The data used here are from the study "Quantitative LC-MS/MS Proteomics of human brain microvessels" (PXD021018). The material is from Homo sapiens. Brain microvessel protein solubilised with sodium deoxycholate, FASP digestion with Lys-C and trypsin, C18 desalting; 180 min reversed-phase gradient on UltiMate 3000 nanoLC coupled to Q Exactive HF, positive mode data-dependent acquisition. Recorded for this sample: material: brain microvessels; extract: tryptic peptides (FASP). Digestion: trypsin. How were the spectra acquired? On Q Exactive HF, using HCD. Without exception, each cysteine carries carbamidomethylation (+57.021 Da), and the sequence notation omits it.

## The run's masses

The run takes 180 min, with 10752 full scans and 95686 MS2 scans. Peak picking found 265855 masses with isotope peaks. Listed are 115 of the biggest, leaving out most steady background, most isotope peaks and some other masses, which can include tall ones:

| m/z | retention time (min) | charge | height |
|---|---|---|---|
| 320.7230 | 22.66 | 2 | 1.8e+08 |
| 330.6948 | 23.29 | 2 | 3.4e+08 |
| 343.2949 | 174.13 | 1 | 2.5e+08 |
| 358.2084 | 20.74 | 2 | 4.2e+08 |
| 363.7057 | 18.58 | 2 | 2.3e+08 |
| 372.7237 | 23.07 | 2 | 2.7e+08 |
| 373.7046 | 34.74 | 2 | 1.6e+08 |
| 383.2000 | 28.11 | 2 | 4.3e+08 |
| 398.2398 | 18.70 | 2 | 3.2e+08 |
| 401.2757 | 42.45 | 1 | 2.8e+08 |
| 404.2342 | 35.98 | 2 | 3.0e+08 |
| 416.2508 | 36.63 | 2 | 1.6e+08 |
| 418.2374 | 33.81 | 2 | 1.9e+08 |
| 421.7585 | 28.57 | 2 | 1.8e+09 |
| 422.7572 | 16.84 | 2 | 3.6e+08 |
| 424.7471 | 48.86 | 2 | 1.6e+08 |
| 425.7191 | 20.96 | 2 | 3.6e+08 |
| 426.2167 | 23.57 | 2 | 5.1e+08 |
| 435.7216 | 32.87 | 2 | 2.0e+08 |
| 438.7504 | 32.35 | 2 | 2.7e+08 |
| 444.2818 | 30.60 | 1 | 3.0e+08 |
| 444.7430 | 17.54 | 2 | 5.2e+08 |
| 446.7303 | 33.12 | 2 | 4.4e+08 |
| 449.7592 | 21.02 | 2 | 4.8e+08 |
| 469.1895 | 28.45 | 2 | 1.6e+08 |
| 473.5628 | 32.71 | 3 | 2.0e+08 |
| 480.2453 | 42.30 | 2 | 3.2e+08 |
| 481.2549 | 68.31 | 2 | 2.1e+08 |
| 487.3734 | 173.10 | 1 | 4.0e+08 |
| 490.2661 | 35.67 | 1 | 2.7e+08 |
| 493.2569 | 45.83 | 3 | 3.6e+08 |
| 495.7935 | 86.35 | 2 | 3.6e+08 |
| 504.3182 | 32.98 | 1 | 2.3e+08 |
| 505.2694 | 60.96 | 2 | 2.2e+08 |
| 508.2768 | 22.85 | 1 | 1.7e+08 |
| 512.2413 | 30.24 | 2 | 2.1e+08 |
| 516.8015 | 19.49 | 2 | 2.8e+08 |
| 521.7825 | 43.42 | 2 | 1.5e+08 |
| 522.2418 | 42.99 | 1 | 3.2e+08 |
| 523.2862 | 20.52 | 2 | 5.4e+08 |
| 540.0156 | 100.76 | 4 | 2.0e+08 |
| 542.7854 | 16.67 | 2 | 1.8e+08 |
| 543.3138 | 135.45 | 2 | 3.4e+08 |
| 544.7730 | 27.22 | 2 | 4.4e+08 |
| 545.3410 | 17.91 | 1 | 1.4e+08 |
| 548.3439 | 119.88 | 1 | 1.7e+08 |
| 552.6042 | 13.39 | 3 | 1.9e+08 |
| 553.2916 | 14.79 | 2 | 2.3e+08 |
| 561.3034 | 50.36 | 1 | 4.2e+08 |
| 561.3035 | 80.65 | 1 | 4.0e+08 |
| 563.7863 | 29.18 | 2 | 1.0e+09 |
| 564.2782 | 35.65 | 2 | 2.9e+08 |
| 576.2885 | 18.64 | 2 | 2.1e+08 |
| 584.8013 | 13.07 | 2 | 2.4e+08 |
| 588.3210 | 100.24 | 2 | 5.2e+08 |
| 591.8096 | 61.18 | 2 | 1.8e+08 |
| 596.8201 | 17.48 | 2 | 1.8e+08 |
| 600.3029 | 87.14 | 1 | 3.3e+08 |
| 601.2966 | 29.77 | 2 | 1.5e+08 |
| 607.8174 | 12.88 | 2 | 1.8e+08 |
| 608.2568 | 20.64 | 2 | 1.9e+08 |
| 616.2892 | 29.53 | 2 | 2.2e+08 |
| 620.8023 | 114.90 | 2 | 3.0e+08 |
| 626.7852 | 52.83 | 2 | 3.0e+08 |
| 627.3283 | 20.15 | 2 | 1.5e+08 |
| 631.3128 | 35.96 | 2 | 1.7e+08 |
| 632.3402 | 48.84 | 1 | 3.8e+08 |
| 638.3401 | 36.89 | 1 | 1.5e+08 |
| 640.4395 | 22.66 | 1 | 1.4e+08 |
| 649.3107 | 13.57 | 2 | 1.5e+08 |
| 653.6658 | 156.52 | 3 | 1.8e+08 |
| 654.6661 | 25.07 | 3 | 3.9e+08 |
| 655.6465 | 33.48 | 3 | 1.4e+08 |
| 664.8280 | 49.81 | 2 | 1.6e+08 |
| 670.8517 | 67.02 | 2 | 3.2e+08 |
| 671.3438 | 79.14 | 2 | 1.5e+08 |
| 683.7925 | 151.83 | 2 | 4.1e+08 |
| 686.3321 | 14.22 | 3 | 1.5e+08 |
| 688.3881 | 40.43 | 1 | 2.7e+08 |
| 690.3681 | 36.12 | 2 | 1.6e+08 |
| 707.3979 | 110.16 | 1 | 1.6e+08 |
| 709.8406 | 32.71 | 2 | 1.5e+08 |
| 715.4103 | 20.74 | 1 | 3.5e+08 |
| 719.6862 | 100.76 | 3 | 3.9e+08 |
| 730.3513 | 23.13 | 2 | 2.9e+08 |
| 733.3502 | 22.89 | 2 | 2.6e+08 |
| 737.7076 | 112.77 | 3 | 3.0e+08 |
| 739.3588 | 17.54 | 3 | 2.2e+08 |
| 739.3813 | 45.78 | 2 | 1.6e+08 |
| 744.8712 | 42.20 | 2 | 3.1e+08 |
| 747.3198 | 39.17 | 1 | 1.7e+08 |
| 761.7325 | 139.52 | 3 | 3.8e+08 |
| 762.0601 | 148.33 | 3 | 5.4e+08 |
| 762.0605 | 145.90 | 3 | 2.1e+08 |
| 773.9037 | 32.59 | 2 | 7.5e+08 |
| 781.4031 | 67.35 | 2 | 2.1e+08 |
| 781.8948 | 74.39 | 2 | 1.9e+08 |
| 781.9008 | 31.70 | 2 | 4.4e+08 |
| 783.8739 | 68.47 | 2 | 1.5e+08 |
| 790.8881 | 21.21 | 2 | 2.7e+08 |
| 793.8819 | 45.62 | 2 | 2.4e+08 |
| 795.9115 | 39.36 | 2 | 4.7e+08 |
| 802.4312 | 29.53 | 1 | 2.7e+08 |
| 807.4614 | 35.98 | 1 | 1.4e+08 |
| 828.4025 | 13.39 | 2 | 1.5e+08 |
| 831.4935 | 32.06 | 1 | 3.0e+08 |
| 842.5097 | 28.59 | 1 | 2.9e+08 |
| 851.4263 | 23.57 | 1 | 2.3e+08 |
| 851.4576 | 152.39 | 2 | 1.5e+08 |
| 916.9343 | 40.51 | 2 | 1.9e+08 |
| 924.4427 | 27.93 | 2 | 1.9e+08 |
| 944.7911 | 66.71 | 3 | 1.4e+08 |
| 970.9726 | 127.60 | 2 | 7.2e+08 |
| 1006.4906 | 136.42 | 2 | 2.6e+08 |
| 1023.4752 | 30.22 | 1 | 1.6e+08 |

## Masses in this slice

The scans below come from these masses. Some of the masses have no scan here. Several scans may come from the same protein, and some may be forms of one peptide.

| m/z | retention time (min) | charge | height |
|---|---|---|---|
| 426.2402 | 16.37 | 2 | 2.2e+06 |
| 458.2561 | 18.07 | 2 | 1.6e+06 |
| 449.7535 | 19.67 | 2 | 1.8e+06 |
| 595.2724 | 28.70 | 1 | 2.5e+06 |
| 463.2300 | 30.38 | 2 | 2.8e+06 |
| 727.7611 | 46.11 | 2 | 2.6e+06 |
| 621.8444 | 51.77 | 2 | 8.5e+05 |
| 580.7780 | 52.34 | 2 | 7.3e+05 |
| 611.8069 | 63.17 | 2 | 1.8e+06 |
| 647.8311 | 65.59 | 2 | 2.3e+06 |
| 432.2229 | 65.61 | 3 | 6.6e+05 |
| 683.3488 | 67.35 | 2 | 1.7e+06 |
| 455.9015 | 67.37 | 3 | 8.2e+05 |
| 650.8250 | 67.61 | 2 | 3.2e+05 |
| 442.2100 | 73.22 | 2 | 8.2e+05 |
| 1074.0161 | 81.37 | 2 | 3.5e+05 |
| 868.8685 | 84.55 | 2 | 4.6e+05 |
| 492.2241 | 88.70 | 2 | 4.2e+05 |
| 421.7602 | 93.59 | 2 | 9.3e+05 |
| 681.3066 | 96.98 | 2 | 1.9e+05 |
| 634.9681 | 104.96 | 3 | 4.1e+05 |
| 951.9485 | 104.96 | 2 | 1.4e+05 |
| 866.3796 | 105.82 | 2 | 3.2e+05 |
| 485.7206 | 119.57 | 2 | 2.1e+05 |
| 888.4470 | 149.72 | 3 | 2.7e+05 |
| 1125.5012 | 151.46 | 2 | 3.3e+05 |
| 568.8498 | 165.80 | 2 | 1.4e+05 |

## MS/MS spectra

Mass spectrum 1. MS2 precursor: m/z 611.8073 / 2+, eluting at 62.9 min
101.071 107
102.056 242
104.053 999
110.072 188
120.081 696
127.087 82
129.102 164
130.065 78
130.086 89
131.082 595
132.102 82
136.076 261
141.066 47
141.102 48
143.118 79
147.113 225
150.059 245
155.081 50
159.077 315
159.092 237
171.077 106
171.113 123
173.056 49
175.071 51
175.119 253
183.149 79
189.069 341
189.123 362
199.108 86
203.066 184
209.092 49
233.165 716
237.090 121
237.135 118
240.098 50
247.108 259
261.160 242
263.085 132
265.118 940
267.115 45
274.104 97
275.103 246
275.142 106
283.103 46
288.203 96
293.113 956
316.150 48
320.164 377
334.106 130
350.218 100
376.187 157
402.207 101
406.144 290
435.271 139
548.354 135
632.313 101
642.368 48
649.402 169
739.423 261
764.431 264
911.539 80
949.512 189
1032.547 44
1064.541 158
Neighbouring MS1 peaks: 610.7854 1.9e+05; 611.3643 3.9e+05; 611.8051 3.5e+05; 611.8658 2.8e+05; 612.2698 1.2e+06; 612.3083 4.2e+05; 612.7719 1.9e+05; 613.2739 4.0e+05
Annotated peaks:
175.119 → y1
288.203 → y2
435.271 → y3
548.354 → y4
649.402 → y5
764.431 → y6
949.512 → y8
1064.541 → y9
159.077 → b2
274.104 → b3
141.066 → b2-H2O
131.082 → a2
101.071 → imm(Q)
120.081 → imm(F)
Match: SADGQDTLFLR
Estimated probability: 99%

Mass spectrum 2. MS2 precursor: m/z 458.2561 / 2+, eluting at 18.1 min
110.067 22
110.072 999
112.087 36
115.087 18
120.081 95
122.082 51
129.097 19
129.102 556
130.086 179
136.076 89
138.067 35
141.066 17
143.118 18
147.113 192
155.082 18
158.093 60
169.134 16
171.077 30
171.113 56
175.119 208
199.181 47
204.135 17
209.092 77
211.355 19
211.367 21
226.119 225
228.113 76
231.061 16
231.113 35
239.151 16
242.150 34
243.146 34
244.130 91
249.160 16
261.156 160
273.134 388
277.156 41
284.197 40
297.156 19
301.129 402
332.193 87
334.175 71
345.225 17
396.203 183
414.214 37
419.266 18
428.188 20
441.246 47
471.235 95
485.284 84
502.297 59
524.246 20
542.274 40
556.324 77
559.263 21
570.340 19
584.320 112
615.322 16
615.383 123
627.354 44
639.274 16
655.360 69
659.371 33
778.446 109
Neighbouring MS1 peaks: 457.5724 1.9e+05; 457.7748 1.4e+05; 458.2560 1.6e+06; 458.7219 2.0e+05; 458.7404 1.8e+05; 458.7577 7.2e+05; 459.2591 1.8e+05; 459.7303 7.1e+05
Annotated peaks:
147.113 → y1
261.156 → y2
332.193 → y3
502.297 → y5
615.383 → y6
778.446 → y7
301.129 → b2
414.214 → b3
471.235 → b4
584.320 → b5
655.360 → b6
129.102 → y1-H2O
130.086 → y1-NH3
243.146 → y2-H2O
244.130 → y2-NH3
396.203 → b3-H2O
273.134 → a2
556.324 → a5
143.118 → internal LG-CO
171.113 → internal LG
242.150 → internal GLA
249.160 → internal YL-CO
277.156 → internal YL
284.197 → internal LGL
334.175 → internal YLG
110.072 → imm(H)
136.076 → imm(Y)
Match: HYLGLANK
Estimated probability: 99%

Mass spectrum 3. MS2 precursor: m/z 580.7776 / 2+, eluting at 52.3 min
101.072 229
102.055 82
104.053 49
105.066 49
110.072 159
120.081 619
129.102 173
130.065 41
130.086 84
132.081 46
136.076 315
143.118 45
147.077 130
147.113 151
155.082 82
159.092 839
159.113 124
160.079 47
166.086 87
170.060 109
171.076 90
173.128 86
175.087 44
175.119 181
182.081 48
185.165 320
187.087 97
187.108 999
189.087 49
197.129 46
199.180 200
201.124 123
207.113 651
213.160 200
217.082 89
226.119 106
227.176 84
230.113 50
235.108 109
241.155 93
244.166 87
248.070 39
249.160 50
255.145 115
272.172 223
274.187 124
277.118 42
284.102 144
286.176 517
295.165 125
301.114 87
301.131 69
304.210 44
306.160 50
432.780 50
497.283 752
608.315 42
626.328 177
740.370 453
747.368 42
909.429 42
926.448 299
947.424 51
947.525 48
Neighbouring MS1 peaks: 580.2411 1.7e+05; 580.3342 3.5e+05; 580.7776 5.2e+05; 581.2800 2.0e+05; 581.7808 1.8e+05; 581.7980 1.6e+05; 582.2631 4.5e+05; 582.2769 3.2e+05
Annotated peaks:
175.119 → y1
272.172 → y2
497.283 → y4
626.328 → y5
740.370 → y6
926.448 → y7
235.108 → b2
255.145 → y2-NH3
608.315 → y5-H2O
909.429 → y7-NH3
207.113 → a2
226.119 → internal PQ
301.131 → internal WN
101.072 → imm(Q)
102.055 → imm(E)
120.081 → imm(F)
159.092 → imm(W)
Match: SFWNEPQPR
Estimated probability: 99%

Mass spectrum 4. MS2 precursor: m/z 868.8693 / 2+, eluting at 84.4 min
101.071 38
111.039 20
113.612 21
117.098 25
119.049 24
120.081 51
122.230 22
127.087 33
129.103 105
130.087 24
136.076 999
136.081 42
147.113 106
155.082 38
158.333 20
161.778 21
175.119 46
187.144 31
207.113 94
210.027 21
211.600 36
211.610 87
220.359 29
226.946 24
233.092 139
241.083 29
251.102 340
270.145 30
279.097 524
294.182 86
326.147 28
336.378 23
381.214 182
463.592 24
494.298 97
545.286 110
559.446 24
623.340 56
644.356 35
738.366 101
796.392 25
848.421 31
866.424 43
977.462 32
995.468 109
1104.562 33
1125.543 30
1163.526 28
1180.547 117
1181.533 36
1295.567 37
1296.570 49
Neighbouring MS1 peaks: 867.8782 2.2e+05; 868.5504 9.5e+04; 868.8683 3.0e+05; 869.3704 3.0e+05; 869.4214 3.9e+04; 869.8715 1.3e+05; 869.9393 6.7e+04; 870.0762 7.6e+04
Annotated peaks:
147.113 → y1
294.182 → y2
381.214 → y3
494.298 → y4
623.340 → y5
738.366 → y6
866.424 → y7
995.468 → y8
1180.547 → y10
1295.567 → y11
279.097 → b2
129.103 → y1-H2O
130.087 → y1-NH3
848.421 → y7-H2O
977.462 → y8-H2O
1163.526 → y10-NH3
251.102 → a2
101.071 → imm(Q)
120.081 → imm(F)
136.076 → imm(Y)
1296.570 → y11 13C
Match: YDYDGQEQDELSFK
Estimated probability: 99%

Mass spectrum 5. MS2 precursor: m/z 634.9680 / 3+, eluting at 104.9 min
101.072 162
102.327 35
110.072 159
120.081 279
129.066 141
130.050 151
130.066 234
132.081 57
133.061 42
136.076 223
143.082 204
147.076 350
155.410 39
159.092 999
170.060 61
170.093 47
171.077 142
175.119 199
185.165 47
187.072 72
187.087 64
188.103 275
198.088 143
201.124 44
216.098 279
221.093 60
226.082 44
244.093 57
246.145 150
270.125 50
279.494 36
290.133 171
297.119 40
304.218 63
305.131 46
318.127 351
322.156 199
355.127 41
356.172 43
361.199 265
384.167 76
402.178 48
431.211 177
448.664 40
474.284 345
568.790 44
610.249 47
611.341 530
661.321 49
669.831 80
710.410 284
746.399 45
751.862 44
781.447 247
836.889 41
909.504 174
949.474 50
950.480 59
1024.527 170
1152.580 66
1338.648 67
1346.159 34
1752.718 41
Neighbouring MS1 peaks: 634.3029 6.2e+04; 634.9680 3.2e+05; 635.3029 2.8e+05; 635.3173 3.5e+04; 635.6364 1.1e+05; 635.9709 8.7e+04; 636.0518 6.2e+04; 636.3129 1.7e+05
Annotated peaks:
175.119 → y1
361.199 → y2
474.284 → y3
611.341 → y4
710.410 → y5
781.447 → y6
909.504 → y7
1024.527 → y8
1338.648 → y11
669.831 → y11^2
216.098 → b2
402.178 → b3
661.321 → y11-NH3^2
198.088 → b2-H2O
384.167 → b3-H2O
188.103 → a2
187.072 → internal GE
221.093 → internal YG
244.093 → internal QD
101.072 → imm(Q)
110.072 → imm(H)
136.076 → imm(Y)
159.092 → imm(W)
Match: NTWYGEQDQAVHLWR
Estimated probability: 99%

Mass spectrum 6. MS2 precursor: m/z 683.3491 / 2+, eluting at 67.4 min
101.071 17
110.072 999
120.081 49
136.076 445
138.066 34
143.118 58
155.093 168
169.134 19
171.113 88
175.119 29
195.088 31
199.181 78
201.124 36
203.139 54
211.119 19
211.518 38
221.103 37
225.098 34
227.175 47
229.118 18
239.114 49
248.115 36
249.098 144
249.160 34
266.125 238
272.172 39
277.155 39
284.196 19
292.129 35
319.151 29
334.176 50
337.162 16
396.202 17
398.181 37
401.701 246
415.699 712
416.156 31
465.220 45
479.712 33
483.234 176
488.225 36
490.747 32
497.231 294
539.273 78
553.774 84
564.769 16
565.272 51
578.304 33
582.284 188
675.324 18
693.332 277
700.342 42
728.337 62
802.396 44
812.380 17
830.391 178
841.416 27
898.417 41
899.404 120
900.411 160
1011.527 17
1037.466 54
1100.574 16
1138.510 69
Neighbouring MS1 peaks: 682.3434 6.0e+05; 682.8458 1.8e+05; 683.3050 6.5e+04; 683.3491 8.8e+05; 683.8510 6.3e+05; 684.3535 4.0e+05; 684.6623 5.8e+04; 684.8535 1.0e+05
Annotated peaks:
203.139 → y2
1100.574 → y10
266.125 → b2
337.162 → b3
465.220 → b4
578.304 → b5
693.332 → b6
830.391 → b7
415.699 → b7^2
497.231 → b8^2
553.774 → b9^2
582.284 → b10^2
1011.527 → y9-H2O
248.115 → b2-H2O
249.098 → b2-NH3
319.151 → b3-H2O
675.324 → b6-H2O
812.380 → b7-H2O
488.225 → b8-H2O^2
802.396 → a7
143.118 → internal LG-CO
171.113 → internal LG
201.124 → internal ID-CO
229.118 → internal ID
249.160 → internal YL-CO
277.155 → internal YL
284.196 → internal LGL
334.176 → internal YLG
416.156 → internal DHY
101.071 → imm(Q)
110.072 → imm(H)
136.076 → imm(Y)
Match: HQAQIDHYLGLA
Estimated probability: 99%

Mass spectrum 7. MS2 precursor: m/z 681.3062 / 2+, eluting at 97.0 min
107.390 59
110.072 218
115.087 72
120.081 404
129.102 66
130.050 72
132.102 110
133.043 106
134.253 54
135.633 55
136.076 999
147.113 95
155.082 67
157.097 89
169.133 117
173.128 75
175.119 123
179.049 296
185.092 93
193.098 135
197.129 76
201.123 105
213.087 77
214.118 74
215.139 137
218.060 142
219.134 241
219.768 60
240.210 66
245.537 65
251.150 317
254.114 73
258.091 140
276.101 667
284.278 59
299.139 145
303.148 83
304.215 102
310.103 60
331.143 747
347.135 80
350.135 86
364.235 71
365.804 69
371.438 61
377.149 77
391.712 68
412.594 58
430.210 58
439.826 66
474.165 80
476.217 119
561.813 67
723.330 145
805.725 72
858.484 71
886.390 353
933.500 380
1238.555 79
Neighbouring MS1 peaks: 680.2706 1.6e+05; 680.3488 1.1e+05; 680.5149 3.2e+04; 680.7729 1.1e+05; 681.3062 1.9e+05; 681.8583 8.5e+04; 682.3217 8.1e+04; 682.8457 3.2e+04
Annotated peaks:
132.102 → y1
219.134 → y2
476.217 → y4
251.150 → b2
364.235 → b3
723.330 → b6
886.390 → b7
201.123 → y2-H2O
110.072 → imm(H)
133.043 → imm(C(cam))
136.076 → imm(Y)
Match: LHLDEDYPCSL
Estimated probability: 99%

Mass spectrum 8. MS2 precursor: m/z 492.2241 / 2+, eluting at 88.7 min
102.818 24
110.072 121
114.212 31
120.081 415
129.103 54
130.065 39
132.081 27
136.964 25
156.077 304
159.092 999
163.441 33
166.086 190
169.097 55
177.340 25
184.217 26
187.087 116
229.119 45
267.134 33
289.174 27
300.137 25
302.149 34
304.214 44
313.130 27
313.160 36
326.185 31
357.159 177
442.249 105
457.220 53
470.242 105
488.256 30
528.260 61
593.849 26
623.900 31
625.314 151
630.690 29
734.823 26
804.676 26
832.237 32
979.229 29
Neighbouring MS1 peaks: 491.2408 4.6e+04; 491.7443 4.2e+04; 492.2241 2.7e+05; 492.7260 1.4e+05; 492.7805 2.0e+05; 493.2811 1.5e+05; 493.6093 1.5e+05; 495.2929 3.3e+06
Annotated peaks:
156.077 → y1
326.185 → y3
457.220 → y4
229.119 → y4^2
528.260 → y5
625.314 → y6
313.160 → y6^2
169.097 → internal PA
300.137 → internal PAM
357.159 → internal PAMG
470.242 → internal PAMGI
110.072 → imm(H)
159.092 → imm(W)
Match: DGWPAMGIH
Estimated probability: 99%

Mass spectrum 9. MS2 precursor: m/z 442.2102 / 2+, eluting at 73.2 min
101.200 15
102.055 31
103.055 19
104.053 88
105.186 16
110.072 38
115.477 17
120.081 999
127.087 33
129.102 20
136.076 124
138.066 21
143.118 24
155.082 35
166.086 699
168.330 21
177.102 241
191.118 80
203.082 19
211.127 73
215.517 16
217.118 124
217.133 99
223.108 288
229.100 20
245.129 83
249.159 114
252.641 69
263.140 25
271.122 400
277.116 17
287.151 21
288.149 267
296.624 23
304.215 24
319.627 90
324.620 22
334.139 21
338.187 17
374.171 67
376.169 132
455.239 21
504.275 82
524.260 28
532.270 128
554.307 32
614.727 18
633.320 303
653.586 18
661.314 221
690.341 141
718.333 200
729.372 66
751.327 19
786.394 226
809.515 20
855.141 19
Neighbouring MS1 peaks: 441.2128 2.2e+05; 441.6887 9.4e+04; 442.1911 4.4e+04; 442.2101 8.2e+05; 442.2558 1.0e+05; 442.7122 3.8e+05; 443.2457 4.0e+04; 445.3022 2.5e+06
Annotated peaks:
166.086 → y1
223.108 → y2
288.149 → b2
532.270 → b4
661.314 → b5
718.333 → b6
334.139 → y3-H2O
271.122 → b2-NH3
504.275 → a4
633.320 → a5
690.341 → a6
217.133 → internal PF-CO
245.129 → internal PF
277.116 → internal FE
374.171 → internal PFE
102.055 → imm(E)
104.053 → imm(M)
120.081 → imm(F)
Match: MRPFEGF
Estimated probability: 85%
Alternatives: none of these, 15%

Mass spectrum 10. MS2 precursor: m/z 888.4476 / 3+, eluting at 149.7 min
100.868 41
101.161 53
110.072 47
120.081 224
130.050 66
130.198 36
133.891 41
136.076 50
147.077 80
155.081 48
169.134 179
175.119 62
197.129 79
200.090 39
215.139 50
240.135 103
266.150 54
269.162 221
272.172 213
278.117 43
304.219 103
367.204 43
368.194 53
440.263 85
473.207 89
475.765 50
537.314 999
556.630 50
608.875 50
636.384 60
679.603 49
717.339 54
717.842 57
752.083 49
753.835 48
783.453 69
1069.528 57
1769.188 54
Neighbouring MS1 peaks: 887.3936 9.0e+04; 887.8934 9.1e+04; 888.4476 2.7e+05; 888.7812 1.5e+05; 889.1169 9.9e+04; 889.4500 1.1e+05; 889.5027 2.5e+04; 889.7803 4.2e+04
Annotated peaks:
175.119 → y1
272.172 → y2
440.263 → y4
537.314 → y5
269.162 → y5^2
636.384 → y6
783.453 → y7
240.135 → b3
169.134 → internal PV-CO
197.129 → internal PV
266.150 → internal PPA
368.194 → internal PAAGA
473.207 → internal PLM[+15.9949]D
120.081 → imm(F)
Match: AAPVPTAPAAGAPLM[+15.9949]DFGNDFVPPAPR
Estimated probability: 40%
Alternatives: AAPVPTAP[+15.9949]AAGAPLMDFGNDFVPPAPR, 15%; AAPVPTAPAAGAP[+15.9949]LMDFGNDFVPPAPR, 15%; AAPVP[+15.9949]TAPAAGAPLMDFGNDFVPPAPR, 15%; none of these, 15%
The fragments leave the site open.

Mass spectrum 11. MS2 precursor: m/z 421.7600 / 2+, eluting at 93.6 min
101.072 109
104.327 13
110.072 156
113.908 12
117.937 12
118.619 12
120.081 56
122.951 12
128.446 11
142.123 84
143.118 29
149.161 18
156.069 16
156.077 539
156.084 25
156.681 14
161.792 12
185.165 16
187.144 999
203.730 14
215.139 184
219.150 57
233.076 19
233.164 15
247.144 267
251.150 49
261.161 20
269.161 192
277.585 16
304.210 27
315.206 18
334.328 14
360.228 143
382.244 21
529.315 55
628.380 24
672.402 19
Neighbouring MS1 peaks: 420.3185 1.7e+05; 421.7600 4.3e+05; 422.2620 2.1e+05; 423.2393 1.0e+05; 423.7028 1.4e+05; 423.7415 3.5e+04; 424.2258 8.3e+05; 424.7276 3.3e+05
Annotated peaks:
156.077 → y1
269.161 → y2
382.244 → y3
529.315 → y4
628.380 → y5
215.139 → b2
251.150 → y2-H2O
187.144 → a2
219.150 → internal VF-CO
233.164 → internal FI-CO
247.144 → internal VF
261.161 → internal FI
360.228 → internal IVF
110.072 → imm(H)
120.081 → imm(F)
Match: TIVFIIH
Estimated probability: 99%

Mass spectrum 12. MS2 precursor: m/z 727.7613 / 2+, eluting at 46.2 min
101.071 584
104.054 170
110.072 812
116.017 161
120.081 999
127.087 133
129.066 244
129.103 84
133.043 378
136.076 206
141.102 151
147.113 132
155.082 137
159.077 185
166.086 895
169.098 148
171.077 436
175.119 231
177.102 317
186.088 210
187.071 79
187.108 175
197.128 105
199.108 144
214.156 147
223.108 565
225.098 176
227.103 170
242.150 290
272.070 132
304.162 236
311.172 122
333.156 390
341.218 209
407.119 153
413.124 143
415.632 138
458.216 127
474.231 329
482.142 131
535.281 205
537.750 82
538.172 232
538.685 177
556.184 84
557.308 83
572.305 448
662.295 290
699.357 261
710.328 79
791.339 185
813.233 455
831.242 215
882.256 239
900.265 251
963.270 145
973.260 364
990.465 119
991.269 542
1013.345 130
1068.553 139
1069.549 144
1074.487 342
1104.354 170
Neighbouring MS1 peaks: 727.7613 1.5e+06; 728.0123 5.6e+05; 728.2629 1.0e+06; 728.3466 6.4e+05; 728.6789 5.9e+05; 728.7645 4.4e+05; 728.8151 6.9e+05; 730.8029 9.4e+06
Annotated peaks:
166.086 → y1
223.108 → y2
556.184 → b4
831.242 → b6
991.269 → b7
1104.354 → b8
333.156 → y3-H2O
272.070 → b2-H2O
538.172 → b4-H2O
813.233 → b6-H2O
407.119 → b6-H2O^2
973.260 → b7-H2O
963.270 → a7
413.124 → internal HCD
101.071 → imm(Q)
110.072 → imm(H)
120.081 → imm(F)
133.043 → imm(C(cam))
Match: ECEHCDCLQGF
Estimated probability: 99%

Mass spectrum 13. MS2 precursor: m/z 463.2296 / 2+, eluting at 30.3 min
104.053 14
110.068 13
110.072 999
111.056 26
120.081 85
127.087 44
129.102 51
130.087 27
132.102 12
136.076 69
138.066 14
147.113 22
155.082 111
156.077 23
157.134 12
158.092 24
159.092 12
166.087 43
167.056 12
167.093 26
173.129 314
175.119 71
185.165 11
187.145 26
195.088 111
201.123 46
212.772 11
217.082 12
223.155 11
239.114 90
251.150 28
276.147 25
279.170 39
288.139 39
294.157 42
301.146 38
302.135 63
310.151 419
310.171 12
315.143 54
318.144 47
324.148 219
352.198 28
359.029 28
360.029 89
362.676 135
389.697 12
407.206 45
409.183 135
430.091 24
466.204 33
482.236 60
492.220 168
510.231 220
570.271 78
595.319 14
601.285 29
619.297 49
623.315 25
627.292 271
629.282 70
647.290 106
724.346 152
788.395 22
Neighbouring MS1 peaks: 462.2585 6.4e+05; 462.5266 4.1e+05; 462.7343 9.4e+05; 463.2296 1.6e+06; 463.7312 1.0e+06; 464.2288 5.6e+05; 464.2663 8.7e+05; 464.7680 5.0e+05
Annotated peaks:
166.087 → y1
279.170 → y2
788.395 → y7
195.088 → b2
294.157 → b3
409.183 → b4
510.231 → b5
647.290 → b6
324.148 → b6^2
276.147 → b3-H2O
492.220 → b5-H2O
629.282 → b6-H2O
315.143 → b6-H2O^2
167.093 → a2
482.236 → a5
619.297 → a6
217.082 → internal DT
223.155 → internal HL-CO
239.114 → internal TH
251.150 → internal HL
352.198 → internal THL
110.072 → imm(H)
120.081 → imm(F)
Match: HGVDTHLF
Estimated probability: 99%

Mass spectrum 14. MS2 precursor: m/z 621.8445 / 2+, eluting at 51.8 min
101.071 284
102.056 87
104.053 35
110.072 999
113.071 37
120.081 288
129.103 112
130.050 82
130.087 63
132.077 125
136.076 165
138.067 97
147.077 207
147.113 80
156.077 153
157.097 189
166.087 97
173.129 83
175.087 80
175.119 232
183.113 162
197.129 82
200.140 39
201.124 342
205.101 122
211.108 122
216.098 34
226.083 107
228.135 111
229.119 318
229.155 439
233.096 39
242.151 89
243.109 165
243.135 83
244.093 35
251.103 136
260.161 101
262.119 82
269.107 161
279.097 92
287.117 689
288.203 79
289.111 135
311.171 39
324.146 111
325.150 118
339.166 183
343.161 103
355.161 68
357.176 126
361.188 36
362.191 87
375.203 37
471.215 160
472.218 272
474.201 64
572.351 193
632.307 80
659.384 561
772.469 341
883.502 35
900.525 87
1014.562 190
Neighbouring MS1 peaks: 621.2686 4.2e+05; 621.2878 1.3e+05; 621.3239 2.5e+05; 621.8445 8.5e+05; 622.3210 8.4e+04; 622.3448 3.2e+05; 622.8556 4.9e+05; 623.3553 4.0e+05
Annotated peaks:
175.119 → y1
288.203 → y2
572.351 → y5
659.384 → y6
772.469 → y7
900.525 → y8
1014.562 → y9
229.119 → b2
343.161 → b3
471.215 → b4
883.502 → y8-NH3
211.108 → b2-H2O
325.150 → b3-H2O
201.124 → a2
101.071 → imm(Q)
102.056 → imm(E)
Match: VENQLSGNLLR
Estimated probability: 99%

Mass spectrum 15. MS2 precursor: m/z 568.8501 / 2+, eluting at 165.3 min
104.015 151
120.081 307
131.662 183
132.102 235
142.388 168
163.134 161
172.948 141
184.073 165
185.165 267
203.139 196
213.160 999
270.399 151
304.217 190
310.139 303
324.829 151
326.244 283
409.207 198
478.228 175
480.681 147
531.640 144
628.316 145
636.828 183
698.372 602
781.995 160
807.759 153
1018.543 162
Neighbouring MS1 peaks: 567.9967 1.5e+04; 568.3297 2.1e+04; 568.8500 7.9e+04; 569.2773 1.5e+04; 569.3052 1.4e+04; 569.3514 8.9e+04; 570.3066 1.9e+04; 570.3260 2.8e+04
Annotated peaks:
132.102 → y1
203.139 → y2
698.372 → y7
213.160 → b2
326.244 → b3
185.165 → a2
310.139 → internal PPD
409.207 → internal PPDV
Match: VLLLPPDVSAL
Estimated probability: 99%

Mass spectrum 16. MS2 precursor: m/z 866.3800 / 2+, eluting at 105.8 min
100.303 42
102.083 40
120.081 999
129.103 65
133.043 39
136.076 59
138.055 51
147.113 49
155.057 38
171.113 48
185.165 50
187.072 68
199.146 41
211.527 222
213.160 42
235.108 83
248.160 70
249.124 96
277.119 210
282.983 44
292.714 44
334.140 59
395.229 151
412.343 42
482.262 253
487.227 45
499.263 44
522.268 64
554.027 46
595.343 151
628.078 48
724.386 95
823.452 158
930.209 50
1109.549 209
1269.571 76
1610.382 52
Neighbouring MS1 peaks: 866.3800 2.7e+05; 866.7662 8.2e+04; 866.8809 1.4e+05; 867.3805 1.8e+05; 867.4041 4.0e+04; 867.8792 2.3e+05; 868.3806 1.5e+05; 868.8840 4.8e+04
Annotated peaks:
147.113 → y1
248.160 → y2
395.229 → y3
482.262 → y4
595.343 → y5
724.386 → y6
823.452 → y7
1109.549 → y10
1269.571 → y11
187.072 → b2
334.140 → b3
129.103 → y1-H2O
235.108 → internal SF
249.124 → internal FT
277.119 → internal FE
120.081 → imm(F)
133.043 → imm(C(cam))
Match: ADFECGNDVELSFTK
Estimated probability: 99%

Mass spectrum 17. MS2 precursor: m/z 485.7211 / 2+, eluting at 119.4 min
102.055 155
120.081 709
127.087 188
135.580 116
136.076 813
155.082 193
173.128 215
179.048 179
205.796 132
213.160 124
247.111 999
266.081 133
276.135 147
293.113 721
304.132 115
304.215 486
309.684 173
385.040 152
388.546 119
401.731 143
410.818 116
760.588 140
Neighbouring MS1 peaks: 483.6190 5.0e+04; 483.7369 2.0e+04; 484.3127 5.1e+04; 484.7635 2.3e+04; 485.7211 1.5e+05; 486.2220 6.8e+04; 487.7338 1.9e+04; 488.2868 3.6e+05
Annotated peaks:
247.111 → y2
304.132 → y3
293.113 → b2
127.087 → internal GP-CO
155.082 → internal GP
276.135 → internal FQ
102.055 → imm(E)
120.081 → imm(F)
136.076 → imm(Y)
Match: YEFQVGPM
Estimated probability: 55%
Alternatives: none of these, 45%

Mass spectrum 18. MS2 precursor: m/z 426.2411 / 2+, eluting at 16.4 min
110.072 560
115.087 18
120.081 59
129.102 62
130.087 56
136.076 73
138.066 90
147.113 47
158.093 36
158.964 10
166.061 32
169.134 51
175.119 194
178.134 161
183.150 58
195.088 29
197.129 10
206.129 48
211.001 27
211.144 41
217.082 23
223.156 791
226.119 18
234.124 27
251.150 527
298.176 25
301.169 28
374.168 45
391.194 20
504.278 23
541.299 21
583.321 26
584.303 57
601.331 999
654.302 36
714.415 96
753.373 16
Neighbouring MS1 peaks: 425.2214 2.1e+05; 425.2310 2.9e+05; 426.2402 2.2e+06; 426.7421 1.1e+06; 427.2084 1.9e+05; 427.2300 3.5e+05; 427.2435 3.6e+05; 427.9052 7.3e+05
Annotated peaks:
175.119 → y1
391.194 → y3
504.278 → y4
601.331 → y5
301.169 → y5^2
714.415 → y6
251.150 → b2
158.093 → y1-NH3
374.168 → y3-NH3
583.321 → y5-H2O
584.303 → y5-NH3
223.156 → a2
183.150 → internal LP-CO
211.144 → internal LP
217.082 → internal SE
298.176 → internal PLS
110.072 → imm(H)
Match: HLPLSER
Estimated probability: 99%

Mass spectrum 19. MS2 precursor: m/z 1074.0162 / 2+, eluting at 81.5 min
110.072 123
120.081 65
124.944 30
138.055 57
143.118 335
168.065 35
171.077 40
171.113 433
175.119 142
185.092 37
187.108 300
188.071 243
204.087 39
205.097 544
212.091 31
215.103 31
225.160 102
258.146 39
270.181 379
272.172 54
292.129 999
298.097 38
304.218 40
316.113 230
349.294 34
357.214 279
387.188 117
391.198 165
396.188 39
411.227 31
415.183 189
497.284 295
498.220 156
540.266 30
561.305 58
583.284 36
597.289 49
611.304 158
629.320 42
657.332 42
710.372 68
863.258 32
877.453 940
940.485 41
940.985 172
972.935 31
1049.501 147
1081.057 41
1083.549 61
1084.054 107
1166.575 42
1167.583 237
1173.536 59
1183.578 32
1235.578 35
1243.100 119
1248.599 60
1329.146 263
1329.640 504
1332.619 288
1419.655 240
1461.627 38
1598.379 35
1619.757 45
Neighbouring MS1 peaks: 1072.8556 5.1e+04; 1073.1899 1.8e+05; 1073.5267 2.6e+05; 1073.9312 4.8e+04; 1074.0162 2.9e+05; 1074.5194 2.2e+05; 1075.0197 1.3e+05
Annotated peaks:
175.119 → y1
272.172 → y2
497.284 → y5
877.453 → y9
1049.501 → y11
1332.619 → y14
1419.655 → y15
1619.757 → y17
316.113 → b3
415.183 → b4
629.320 → b6
611.304 → b6-H2O
710.372 → b7-H2O
387.188 → a4
Match: AEDVLTVSPADGDPGPEPGAPR
Estimated probability: 99%

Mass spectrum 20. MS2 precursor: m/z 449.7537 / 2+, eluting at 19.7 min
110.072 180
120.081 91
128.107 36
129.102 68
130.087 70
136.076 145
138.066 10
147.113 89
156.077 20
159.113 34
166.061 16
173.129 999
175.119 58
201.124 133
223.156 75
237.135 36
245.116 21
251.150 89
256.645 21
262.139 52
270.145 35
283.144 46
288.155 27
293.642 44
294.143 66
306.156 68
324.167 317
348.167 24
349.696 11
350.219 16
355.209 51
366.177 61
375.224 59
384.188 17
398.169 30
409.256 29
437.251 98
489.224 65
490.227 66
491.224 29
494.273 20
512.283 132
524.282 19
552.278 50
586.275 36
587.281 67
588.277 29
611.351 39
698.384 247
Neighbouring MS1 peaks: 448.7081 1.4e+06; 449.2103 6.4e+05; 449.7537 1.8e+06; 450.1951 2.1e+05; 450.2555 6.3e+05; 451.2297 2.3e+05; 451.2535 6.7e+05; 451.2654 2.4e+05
Annotated peaks:
147.113 → y1
262.139 → y2
375.224 → y3
512.283 → y4
256.645 → y4^2
611.351 → y5
698.384 → y6
349.696 → y6^2
201.124 → b2
288.155 → b3
524.282 → b5
129.102 → y1-H2O
130.087 → y1-NH3
245.116 → y2-NH3
494.273 → y4-H2O
270.145 → b3-H2O
173.129 → a2
223.156 → internal HI-CO
237.135 → internal VH
251.150 → internal HI
306.156 → internal SVH-H2O
324.167 → internal SVH
350.219 → internal VHI
366.177 → internal HID
437.251 → internal LSVH
110.072 → imm(H)
Match: SLSVHIDK
Estimated probability: 99%

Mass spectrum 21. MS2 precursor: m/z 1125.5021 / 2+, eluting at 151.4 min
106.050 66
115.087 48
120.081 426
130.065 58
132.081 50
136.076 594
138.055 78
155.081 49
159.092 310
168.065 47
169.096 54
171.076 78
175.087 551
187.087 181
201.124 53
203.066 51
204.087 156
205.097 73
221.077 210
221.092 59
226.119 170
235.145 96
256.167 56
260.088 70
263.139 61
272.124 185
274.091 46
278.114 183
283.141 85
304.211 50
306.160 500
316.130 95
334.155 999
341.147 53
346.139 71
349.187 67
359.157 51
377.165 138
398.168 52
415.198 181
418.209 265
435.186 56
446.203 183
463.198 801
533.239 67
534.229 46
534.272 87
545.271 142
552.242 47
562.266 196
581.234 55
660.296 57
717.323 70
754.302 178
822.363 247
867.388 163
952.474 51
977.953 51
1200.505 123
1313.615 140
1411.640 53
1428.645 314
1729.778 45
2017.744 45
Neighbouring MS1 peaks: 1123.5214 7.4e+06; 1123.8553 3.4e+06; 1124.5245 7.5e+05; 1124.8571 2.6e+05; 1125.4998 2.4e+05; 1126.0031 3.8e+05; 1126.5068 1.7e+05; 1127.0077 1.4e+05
Annotated peaks:
106.050 → y1
221.077 → y2
377.165 → y4
822.363 → y9
334.155 → b2
463.198 → b3
562.266 → b4
1313.615 → b11
1428.645 → b12
203.066 → y2-H2O
260.088 → y3-H2O
359.157 → y4-H2O
977.953 → b18-H2O^2
306.160 → a2
534.272 → a4
169.096 → internal PA
201.124 → internal IS
221.092 → internal GY
226.119 → internal PAG
235.145 → internal YV-CO
263.139 → internal YV
272.124 → internal VGD
278.114 → internal GGY
283.141 → internal PAGG
316.130 → internal WE
341.147 → internal DPAG
415.198 → internal WEV
435.186 → internal YVGD
446.203 → internal PAGGY
545.271 → internal PAGGYV
120.081 → imm(F)
136.076 → imm(Y)
159.092 → imm(W)
Match: FWEVISDEHGIDPAGGYVGDS
Estimated probability: 90%

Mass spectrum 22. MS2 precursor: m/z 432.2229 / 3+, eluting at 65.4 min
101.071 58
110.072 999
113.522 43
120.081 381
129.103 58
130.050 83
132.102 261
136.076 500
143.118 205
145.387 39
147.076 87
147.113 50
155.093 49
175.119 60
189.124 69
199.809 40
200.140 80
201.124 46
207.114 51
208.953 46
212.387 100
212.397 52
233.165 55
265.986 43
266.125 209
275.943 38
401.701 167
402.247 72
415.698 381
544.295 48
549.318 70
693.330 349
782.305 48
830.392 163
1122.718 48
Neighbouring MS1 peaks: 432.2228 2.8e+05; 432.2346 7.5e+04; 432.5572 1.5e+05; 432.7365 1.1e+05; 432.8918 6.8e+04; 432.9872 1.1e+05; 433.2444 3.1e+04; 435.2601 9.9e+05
Compared with scan 6, the neutral mass is about 71.04 Da lighter. Recurring here: scan 6's b2, b6, b7 and b7^2. Shifted by that mass: that scan's y2 to 132.102 (y1 here).
Annotated peaks:
132.102 → y1
189.124 → y2
266.125 → b2
693.330 → b6
830.392 → b7
415.698 → b7^2
101.071 → imm(Q)
110.072 → imm(H)
136.076 → imm(Y)
Match: HQAQIDHYLGL
Estimated probability: 99%

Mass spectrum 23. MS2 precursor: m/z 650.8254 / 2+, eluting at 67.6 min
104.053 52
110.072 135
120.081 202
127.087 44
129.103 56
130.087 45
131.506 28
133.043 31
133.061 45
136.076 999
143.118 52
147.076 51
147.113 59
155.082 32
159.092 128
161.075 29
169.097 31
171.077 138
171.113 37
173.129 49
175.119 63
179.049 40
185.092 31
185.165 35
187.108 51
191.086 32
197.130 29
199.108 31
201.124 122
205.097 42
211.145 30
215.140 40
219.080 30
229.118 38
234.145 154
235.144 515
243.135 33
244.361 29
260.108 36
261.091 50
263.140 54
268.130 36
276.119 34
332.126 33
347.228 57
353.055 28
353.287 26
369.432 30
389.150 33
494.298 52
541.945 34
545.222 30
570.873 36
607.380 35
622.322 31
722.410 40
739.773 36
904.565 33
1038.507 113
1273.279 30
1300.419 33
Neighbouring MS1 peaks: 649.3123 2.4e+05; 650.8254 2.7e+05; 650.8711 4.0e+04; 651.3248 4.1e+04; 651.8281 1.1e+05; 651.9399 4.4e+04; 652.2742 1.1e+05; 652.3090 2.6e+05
Annotated peaks:
147.113 → y1
234.145 → y2
347.228 → y3
494.298 → y4
607.380 → y5
722.410 → y6
1038.507 → y9
263.140 → b2
129.103 → y1-H2O
130.087 → y1-NH3
235.144 → a2
173.129 → internal IS-CO
201.124 → internal IS
229.118 → internal DL
120.081 → imm(F)
136.076 → imm(Y)
Match: VYSNDDLFISK
Estimated probability: 99%

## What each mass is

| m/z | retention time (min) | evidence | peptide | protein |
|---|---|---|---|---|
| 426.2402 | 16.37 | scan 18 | HLPLSER | HNRNPUL1 |
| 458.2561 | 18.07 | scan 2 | HYLGLANK | RTN4 |
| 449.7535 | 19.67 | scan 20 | SLSVHIDK | SNTA1 |
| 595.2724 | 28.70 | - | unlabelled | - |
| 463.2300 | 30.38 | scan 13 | HGVDTHLF | SNTA1 |
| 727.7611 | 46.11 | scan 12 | ECEHCDCLQGF | TUBB6 |
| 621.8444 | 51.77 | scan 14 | VENQLSGNLLR | FARP1 |
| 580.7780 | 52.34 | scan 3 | SFWNEPQPR | NIPSNAP1 |
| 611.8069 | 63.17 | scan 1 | SADGQDTLFLR | SNTA1 |
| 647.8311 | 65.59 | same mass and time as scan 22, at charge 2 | HQAQIDHYLGL | RTN4 |
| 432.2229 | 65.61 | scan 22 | HQAQIDHYLGL | RTN4 |
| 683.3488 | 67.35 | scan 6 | HQAQIDHYLGLA | RTN4 |
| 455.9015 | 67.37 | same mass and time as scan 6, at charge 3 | HQAQIDHYLGLA | RTN4 |
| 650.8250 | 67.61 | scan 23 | VYSNDDLFISK | RTN4 |
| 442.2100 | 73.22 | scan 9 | MRPFEGF | HNRNPUL1 |
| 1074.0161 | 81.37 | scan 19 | AEDVLTVSPADGDPGPEPGAPR | SNTA1 |
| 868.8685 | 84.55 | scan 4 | YDYDGQEQDELSFK | PACSIN1 |
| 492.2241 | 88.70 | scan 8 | DGWPAMGIH | DDX5 |
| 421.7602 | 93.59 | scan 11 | TIVFIIH | SNTA1 |
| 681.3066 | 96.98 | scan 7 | LHLDEDYPCSL | NIPSNAP1 |
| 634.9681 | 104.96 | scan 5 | NTWYGEQDQAVHLWR | NIPSNAP1 (or a close relative) |
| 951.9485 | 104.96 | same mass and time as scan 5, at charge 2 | NTWYGEQDQAVHLWR | NIPSNAP1 (or a close relative) |
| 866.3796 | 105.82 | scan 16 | ADFECGNDVELSFTK | HNRNPUL1 |
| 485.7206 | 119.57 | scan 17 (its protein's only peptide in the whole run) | YEFQVGPM (uncertain) | ITGA3, if the peptide is right (rests on one peptide) |
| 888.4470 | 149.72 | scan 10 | AAPVPTAPAAGAPLM[+15.9949]DFGNDFVPPAPR (site uncertain) | RTN4 |
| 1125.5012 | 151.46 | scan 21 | FWEVISDEHGIDPAGGYVGDS | TUBB6 |
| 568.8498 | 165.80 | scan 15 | VLLLPPDVSAL | RTN4 |

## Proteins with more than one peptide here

- Scans 1, 11, 13, 19 and 20: 5 peptides of Alpha-1-syntrophin (SNTA1, Q13424). These scans cover residues 36-57, 240-250, 374-381, 422-429 and 485-491 of its 505 residues.
- Scans 2, 6, 10, 15, 22 and 23: 6 peptides of Reticulon-4 (RTN4, Q9NQC3). These scans cover residues 65-91, 839-849, 948-958 and 1158-1171 of its 1192 residues.
- Scans 3, 5 and 7: 3 peptides of Protein NipSnap homolog 1 (NIPSNAP1, Q9BPW8). These scans cover residues 98-108, 113-127 and 171-179 of its 284 residues. 1 of the peptides could also come from a close relative.
- Scans 9, 16 and 18: 3 peptides of Heterogeneous nuclear ribonucleoprotein U-like protein 1 (HNRNPUL1, Q9BUJ2). These scans cover residues 333-347, 402-408 and 518-524 of its 856 residues.
- Scans 12 and 21: 2 peptides of Tubulin beta-6 chain (TUBB6, Q9BUF5). These scans cover residues 20-40 and 123-133 of its 446 residues.